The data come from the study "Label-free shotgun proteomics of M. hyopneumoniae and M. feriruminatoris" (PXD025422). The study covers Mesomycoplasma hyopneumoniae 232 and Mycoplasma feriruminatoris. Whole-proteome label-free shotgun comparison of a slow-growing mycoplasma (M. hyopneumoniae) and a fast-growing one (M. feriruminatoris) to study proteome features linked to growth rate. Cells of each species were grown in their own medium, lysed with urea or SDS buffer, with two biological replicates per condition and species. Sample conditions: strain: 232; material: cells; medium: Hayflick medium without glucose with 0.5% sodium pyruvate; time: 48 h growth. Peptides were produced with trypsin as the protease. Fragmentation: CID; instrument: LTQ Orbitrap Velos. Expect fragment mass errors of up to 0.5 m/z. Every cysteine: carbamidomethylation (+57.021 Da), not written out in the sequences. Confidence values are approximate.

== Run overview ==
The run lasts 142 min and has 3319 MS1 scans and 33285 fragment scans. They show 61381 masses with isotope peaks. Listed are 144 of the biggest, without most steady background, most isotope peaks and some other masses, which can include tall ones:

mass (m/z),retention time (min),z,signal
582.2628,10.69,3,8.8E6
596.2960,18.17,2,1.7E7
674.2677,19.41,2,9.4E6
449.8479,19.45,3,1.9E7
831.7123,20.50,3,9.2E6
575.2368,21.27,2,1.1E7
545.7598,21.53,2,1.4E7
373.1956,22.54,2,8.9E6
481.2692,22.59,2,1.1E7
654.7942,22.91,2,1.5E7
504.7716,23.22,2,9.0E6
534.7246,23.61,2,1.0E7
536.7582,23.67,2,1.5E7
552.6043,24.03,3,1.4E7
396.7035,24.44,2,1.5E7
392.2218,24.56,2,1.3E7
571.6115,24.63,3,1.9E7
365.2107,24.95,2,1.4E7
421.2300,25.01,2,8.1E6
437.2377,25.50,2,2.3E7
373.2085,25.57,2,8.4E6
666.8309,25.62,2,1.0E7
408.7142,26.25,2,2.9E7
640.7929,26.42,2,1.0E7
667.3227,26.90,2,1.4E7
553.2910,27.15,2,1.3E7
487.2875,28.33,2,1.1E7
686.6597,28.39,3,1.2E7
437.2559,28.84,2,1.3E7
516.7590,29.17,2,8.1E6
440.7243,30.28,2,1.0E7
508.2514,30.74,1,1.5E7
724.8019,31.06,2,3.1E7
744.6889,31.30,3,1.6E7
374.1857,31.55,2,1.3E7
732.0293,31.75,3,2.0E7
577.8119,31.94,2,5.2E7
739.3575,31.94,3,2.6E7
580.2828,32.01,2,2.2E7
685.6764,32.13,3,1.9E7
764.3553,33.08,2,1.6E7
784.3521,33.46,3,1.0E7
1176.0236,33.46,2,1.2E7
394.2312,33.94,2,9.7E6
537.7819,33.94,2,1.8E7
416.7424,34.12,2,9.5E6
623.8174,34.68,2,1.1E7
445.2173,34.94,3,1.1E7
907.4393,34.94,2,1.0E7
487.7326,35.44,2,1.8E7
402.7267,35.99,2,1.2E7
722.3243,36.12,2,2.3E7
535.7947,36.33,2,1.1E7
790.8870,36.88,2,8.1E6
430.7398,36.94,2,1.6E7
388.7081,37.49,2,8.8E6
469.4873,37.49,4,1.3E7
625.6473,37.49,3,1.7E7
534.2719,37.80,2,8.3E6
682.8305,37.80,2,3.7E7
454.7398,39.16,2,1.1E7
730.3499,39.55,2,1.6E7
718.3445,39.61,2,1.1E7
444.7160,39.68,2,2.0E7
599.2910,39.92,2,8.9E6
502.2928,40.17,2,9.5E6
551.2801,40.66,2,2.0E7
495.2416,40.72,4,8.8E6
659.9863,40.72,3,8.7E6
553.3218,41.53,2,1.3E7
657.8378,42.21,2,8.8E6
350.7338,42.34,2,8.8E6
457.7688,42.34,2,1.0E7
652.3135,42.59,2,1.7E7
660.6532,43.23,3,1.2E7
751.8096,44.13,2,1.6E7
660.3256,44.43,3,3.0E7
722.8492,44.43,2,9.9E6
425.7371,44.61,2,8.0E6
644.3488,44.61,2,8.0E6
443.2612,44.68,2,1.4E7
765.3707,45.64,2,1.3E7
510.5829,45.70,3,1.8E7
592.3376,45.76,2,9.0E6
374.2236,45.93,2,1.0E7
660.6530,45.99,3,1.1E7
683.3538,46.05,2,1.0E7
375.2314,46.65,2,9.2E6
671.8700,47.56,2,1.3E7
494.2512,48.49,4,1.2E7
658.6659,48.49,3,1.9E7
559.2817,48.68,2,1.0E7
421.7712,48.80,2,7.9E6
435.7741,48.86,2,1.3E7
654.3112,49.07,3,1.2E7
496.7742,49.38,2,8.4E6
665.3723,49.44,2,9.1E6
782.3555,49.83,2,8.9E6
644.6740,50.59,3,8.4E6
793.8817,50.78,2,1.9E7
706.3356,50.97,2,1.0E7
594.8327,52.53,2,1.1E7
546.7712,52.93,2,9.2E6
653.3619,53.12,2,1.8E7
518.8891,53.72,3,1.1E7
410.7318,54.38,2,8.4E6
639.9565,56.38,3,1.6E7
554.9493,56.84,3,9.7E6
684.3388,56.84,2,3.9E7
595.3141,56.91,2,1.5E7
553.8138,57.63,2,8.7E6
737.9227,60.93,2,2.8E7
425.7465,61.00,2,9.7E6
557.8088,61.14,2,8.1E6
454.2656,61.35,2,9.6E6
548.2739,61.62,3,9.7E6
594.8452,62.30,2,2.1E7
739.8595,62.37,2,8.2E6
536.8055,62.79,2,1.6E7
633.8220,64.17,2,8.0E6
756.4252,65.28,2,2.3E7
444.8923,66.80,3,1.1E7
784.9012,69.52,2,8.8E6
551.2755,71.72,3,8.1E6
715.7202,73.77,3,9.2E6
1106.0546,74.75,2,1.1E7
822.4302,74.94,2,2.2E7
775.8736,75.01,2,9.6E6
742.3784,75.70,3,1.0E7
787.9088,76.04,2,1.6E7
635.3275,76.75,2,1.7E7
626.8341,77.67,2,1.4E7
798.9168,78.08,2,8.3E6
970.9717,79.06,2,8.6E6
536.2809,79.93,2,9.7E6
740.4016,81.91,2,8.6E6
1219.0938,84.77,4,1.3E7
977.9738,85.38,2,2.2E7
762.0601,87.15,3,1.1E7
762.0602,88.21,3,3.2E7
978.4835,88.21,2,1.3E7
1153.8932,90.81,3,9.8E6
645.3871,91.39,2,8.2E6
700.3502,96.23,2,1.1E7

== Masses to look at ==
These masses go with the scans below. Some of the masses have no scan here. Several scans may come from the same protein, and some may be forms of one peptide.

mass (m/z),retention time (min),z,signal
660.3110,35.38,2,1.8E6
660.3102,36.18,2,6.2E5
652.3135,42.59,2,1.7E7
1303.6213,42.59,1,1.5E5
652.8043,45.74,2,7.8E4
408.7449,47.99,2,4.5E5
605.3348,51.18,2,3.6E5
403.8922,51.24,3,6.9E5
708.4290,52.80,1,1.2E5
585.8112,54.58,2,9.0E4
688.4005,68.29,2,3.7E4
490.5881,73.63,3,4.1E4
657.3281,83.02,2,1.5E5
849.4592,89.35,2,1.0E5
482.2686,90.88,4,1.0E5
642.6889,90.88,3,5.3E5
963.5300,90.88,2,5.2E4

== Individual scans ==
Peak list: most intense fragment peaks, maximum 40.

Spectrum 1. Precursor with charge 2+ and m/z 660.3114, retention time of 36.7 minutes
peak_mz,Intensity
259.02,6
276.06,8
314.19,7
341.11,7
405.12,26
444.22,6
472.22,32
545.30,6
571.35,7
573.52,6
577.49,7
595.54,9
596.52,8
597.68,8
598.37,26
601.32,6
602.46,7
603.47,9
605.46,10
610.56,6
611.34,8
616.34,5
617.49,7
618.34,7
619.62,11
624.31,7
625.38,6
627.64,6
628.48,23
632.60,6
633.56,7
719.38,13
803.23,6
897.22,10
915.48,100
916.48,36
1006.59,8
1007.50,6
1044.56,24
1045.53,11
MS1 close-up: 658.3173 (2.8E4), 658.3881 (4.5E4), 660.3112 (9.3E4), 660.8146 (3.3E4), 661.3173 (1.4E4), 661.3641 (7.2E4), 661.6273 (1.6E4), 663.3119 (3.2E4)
ID: M(+15.99)QEPVNEELSK
Confidence: 0.90
Annotated peaks: 259.02 = b(2)-NH3, 276.06 = b(2), 405.12 = b(3), 601.32 = b(5), 605.46 = y(5), 719.38 = y(6), 915.48 = y(8), 916.48 = y(8) iso1, 1044.56 = y(9), 1045.53 = y(9) iso1

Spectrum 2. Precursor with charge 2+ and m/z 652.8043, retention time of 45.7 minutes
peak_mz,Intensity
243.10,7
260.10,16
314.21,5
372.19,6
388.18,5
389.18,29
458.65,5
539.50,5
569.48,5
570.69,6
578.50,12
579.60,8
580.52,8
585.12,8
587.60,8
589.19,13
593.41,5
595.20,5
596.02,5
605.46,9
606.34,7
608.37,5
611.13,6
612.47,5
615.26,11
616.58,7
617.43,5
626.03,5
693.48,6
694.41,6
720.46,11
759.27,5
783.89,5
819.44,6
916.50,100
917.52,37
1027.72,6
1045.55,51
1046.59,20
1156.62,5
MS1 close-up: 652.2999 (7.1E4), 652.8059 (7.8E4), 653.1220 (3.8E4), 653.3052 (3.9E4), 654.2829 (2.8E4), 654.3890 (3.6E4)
ID: MQEPVN(+0.98)EELSK
Confidence: 0.80
Annotated peaks: 243.10 = b(2)-NH3, 260.10 = b(2), 372.19 = b(3)-NH3, 389.18 = b(3), 578.50 = y(10)-H2O 2+, 587.60 = y(10) 2+, 605.46 = y(5), 720.46 = y(6), 819.44 = y(7), 916.50 = y(8), 917.52 = y(8) iso1, 1045.55 = y(9), 1046.59 = y(9) iso1, 1156.62 = y(10)-NH3

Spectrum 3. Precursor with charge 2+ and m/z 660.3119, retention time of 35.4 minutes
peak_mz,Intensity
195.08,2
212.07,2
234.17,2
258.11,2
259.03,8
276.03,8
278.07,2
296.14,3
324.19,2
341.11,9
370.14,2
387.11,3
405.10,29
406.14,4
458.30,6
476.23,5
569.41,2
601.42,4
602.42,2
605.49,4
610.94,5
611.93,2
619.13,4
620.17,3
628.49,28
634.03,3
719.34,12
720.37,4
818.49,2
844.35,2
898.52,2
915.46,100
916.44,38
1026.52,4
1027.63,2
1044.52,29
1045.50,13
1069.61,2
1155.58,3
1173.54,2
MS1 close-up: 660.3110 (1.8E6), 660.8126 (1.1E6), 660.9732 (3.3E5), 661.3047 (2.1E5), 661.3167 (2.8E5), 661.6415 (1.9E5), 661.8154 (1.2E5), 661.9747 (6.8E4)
The same precursor as scan 1. Shared peaks include scan 1's b(2), b(3), b(5), y(6), y(8) and y(9).
ID: M(+15.99)QEPVNEELSK
Confidence: 0.99
Annotated peaks: 234.17 = y(2), 258.11 = b(2)-H2O, 259.03 = b(2)-NH3, 276.03 = b(2), 387.11 = b(3)-H2O, 405.10 = b(3), 406.14 = b(3) iso1, 476.23 = y(4), 601.42 = b(5), 602.42 = b(5) iso1, 719.34 = y(6), 720.37 = y(6) iso1, 818.49 = y(7), 844.35 = b(7), 915.46 = y(8), 916.44 = y(8) iso1, 1026.52 = y(9)-H2O, 1027.63 = y(9)-H2O iso1, 1044.52 = y(9), 1045.50 = y(9) iso1, 1173.54 = b(10)

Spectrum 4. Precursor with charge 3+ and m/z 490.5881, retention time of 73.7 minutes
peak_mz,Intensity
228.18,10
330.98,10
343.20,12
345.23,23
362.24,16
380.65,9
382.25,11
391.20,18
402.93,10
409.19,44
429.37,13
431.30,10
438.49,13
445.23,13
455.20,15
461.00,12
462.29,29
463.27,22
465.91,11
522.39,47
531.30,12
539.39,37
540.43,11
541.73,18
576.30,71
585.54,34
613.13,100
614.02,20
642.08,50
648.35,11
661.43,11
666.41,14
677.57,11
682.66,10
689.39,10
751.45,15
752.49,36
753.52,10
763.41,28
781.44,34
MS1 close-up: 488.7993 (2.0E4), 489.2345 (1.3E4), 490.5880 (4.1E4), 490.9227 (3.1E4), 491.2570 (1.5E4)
ID: RSANFIDGSLFSR
Confidence: 0.99
Annotated peaks: 345.23 = b(6) 2+, 391.20 = y(7) 2+ or y(3)-H2O, 402.93 = b(7) 2+, 409.19 = y(3), 429.37 = b(4), 431.30 = b(8) 2+, 465.91 = b(9)-H2O 2+, 522.39 = y(4), 531.30 = b(10) 2+, 576.30 = b(5), 666.41 = y(6), 689.39 = b(6), 781.44 = y(7)

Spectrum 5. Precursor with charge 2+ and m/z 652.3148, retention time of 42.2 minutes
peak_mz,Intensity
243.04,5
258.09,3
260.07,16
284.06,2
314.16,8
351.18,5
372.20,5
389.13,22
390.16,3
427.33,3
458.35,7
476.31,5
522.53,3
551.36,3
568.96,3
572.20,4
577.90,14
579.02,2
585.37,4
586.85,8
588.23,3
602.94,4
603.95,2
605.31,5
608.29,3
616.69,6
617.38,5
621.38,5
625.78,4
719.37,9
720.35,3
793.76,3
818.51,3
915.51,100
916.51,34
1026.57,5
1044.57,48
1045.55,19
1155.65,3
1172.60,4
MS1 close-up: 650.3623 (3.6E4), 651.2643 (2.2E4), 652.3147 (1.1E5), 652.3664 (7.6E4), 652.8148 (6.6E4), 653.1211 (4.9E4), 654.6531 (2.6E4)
Relative to scan 1, this peptide measures about 15.99 Da lighter. The peaks in common include scan 1's y(5), y(6), y(8) and y(9). Moved by the same mass: that scan's b(2) to 260.07, b(3) to 389.13, b(5) to 585.37.
ID: MQEPVNEELSK
Confidence: 0.99
Annotated peaks: 243.04 = b(2)-NH3, 260.07 = b(2), 372.20 = b(3)-NH3, 389.13 = b(3), 390.16 = b(3) iso1, 476.31 = y(4), 577.90 = y(10)-H2O 2+, 585.37 = b(5), 586.85 = y(10) 2+, 588.23 = y(5)-NH3, 605.31 = y(5), 719.37 = y(6), 720.35 = y(6) iso1, 818.51 = y(7), 915.51 = y(8), 916.51 = y(8) iso1, 1026.57 = y(9)-H2O, 1044.57 = y(9), 1045.55 = y(9) iso1, 1155.65 = y(10)-NH3, 1172.60 = y(10)

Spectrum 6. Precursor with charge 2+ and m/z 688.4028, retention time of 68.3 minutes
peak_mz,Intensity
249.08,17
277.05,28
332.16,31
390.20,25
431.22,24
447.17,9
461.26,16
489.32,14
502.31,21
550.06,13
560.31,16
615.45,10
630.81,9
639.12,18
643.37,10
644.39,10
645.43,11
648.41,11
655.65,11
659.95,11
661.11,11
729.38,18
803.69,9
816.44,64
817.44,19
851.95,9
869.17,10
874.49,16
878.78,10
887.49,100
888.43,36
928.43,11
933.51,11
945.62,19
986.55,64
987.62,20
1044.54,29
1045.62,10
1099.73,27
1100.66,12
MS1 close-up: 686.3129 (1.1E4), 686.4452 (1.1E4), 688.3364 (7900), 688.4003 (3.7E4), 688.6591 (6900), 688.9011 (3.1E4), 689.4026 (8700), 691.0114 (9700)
ID: YLIVASNIAVANK
Confidence: 0.99
Annotated peaks: 249.08 = a(2), 277.05 = b(2), 332.16 = y(3), 390.20 = b(3), 431.22 = y(4), 461.26 = a(4), 489.32 = b(4), 502.31 = y(5), 560.31 = b(5), 615.45 = y(6), 729.38 = y(7), 816.44 = y(8), 817.44 = y(8) iso1, 874.49 = b(8), 887.49 = y(9), 888.43 = y(9) iso1, 928.43 = b(9)-NH3, 945.62 = b(9), 986.55 = y(10), 987.62 = y(10) iso1, 1044.54 = b(10), 1045.62 = b(10) iso1, 1099.73 = y(11), 1100.66 = y(11) iso1

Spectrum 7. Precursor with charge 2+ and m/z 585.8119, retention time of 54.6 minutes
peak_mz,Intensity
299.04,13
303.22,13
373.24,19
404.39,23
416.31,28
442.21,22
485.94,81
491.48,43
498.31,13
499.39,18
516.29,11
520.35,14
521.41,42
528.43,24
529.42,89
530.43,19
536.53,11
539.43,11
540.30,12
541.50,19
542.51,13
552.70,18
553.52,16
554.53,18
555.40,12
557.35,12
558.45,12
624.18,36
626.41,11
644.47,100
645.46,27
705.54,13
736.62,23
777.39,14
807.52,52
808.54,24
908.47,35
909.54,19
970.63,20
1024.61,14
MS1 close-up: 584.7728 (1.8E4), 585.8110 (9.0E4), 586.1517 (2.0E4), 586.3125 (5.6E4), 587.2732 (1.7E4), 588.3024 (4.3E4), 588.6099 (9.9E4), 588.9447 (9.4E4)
ID: EAYYDIIRK
Confidence: 0.99
Annotated peaks: 303.22 = y(2), 404.39 = y(6) 2+, 416.31 = y(3), 485.94 = y(7) 2+, 521.41 = y(8) 2+, 529.42 = y(4), 530.43 = y(4) iso1, 624.18 = b(5)-H2O, 626.41 = y(5)-H2O, 644.47 = y(5), 645.46 = y(5) iso1, 807.52 = y(6), 808.54 = y(6) iso1, 970.63 = y(7), 1024.61 = b(8) or y(8)-NH3

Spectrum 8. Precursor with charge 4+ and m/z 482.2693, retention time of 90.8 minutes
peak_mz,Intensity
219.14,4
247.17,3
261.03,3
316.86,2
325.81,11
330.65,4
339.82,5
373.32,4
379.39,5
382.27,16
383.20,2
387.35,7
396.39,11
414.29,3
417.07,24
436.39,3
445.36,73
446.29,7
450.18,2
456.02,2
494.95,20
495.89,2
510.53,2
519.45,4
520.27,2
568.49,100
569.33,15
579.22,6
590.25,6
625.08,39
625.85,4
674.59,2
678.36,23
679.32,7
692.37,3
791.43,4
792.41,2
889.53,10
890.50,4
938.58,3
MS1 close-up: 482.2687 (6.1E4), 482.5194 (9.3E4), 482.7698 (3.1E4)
ID: GTKYEVLFVPTHFIFK
Confidence: 0.99
Annotated peaks: 339.82 = b(6) 2+, 379.39 = y(9) 3+, 396.39 = b(7) 2+, 417.07 = y(10) 3+, 445.36 = y(7) 2+, 450.18 = b(4), 494.95 = y(8) 2+, 519.45 = b(9) 2+, 568.49 = y(9) 2+, 579.22 = b(5), 625.08 = y(10) 2+, 678.36 = b(6), 679.32 = b(6) iso1, 791.43 = b(7), 889.53 = y(7), 938.58 = b(8)

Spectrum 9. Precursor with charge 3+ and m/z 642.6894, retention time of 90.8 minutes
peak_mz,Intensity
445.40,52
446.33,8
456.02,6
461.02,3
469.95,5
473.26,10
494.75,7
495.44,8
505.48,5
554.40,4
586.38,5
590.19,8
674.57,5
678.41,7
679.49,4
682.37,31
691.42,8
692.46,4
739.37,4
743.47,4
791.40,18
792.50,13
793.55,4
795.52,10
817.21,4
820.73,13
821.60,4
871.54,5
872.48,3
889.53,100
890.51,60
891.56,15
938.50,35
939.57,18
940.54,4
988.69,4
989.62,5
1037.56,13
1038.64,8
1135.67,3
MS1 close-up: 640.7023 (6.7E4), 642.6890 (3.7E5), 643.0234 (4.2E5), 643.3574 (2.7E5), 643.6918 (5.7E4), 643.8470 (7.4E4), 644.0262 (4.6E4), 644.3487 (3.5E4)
Same neutral mass as scan 8, at another charge and at about the same time. The peaks in common include scan 8's b(6), b(7), b(8), y(7), y(7) 2+ and y(8) 2+.
ID: GTKYEVLFVPTHFIFK
Confidence: 0.99
Annotated peaks: 445.40 = y(7) 2+, 469.95 = b(8) 2+, 494.75 = y(8) 2+, 554.40 = y(4), 590.19 = y(14) 3+, 674.57 = y(11) 2+, 678.41 = b(6), 679.49 = b(6) iso1, 691.42 = y(5), 692.46 = y(5) iso1, 791.40 = b(7), 792.50 = y(6), 793.55 = y(6) iso1, 817.21 = b(14) 2+, 820.73 = y(13) 2+, 871.54 = y(7)-H2O, 889.53 = y(7), 938.50 = b(8), 939.57 = b(8) iso1, 988.69 = y(8), 1037.56 = b(9), 1038.64 = b(9) iso1, 1135.67 = y(9)

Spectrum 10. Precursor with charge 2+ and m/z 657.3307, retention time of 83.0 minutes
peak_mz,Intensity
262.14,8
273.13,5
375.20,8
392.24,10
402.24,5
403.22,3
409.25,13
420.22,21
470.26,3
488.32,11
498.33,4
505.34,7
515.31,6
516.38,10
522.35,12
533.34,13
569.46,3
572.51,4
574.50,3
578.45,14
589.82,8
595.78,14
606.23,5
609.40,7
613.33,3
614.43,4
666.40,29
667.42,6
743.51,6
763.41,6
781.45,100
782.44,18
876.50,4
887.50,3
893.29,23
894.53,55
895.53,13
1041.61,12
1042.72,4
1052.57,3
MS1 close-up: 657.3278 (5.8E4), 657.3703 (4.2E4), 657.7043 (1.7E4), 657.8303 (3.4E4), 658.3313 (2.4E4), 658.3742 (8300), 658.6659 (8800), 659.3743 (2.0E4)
Against scan 4, this peptide measures about 156.10 Da lighter. Shared peaks include that scan's y(3), y(4), y(6) and y(7). Shifted by that mass: scan 4's b(4) to 273.13 (b(3) here), b(5) to 420.22 (b(4) here), b(6) to 533.34 (b(5) here).
ID: SANFIDGSLFSR
Confidence: 0.99
Annotated peaks: 262.14 = y(2), 273.13 = b(3), 392.24 = a(4) or y(3)-NH3, 402.24 = b(4)-H2O, 409.25 = y(3), 420.22 = b(4), 515.31 = b(5)-H2O, 516.38 = b(5)-NH3, 522.35 = y(4), 533.34 = b(5), 578.45 = y(10) 2+, 609.40 = y(5), 666.40 = y(6), 667.42 = y(6) iso1, 763.41 = y(7)-H2O, 781.45 = y(7), 782.44 = y(7) iso1, 876.50 = y(8)-H2O, 887.50 = b(9)-H2O, 894.53 = y(8), 895.53 = y(8) iso1, 1041.61 = y(9), 1042.72 = y(9) iso1, 1052.57 = b(10)

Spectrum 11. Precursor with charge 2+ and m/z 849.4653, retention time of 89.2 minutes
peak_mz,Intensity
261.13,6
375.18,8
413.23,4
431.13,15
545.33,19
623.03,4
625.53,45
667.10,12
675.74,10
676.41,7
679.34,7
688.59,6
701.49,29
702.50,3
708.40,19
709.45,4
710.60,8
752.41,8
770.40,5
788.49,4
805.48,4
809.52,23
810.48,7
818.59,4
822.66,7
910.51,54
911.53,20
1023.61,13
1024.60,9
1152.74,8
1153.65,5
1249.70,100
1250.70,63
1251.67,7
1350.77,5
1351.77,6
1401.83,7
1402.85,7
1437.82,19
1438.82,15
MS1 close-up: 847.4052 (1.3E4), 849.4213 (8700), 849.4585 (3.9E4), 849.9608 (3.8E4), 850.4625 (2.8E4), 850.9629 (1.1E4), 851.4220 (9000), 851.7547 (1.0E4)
ID: IFSTPEITTYGILSR
Confidence: 0.90
Annotated peaks: 261.13 = b(2), 375.18 = y(3), 431.13 = b(4)-H2O, 545.33 = y(5), 625.53 = y(11) 2+, 667.10 = y(12)-H2O 2+, 675.74 = y(12) 2+, 708.40 = y(6), 709.45 = y(6) iso1, 770.40 = b(7)-H2O, 788.49 = b(7), 809.52 = y(7), 810.48 = y(7) iso1, 910.51 = y(8), 911.53 = y(8) iso1, 1023.61 = y(9), 1024.60 = y(9) iso1, 1152.74 = y(10), 1249.70 = y(11), 1250.70 = y(11) iso1, 1350.77 = y(12), 1351.77 = y(12) iso1, 1437.82 = y(13), 1438.82 = y(13) iso1

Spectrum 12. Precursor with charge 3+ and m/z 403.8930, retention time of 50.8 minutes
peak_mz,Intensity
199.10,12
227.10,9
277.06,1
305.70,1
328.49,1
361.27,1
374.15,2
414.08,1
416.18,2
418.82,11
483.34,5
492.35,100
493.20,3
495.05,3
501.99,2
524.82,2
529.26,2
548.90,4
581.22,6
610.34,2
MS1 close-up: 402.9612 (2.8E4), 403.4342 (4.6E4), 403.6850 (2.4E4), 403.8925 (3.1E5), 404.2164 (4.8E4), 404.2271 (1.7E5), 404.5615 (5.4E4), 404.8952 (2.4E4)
ID: IIFNNFSNIK
Confidence: 0.90
Annotated peaks: 199.10 = a(2), 227.10 = b(2), 418.82 = y(7) 2+ or b(7) 2+, 483.34 = y(8)-H2O 2+, 492.35 = y(8) 2+, 548.90 = y(9) 2+

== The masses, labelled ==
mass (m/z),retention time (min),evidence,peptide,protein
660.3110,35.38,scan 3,M(+15.99)QEPVNEELSK,mhp009
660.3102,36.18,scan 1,M(+15.99)QEPVNEELSK,mhp009
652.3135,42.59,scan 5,MQEPVNEELSK,mhp009
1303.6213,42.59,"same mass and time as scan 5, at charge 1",MQEPVNEELSK,mhp009
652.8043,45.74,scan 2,MQEPVN(+0.98)EELSK (uncertain),"mhp009, if the peptide is right"
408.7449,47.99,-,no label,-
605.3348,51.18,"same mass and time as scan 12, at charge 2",IIFNNFSNIK,mhp009
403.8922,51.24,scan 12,IIFNNFSNIK,mhp009
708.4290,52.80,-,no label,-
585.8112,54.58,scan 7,EAYYDIIRK,mhp009
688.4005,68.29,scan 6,YLIVASNIAVANK,mhp009
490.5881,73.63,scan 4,RSANFIDGSLFSR,mhp009
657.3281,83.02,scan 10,SANFIDGSLFSR,mhp009
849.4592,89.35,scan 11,IFSTPEITTYGILSR,mhp009
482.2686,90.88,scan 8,GTKYEVLFVPTHFIFK,mhp009
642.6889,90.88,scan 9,GTKYEVLFVPTHFIFK,mhp009
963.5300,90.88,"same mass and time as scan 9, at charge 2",GTKYEVLFVPTHFIFK,mhp009

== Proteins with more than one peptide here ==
- Scans 1, 3, 4, 5, 6, 7, 8, 9, 10, 11 and 12: 8 peptides of Thioredoxin domain-containing protein (mhp009, Q602E1, Mesomycoplasma hyopneumoniae). These scans cover residues 396-408, 421-433, 483-497, 501-519, 596-606 and 631-646 of its 673 residues. Scan 2 may belong here too.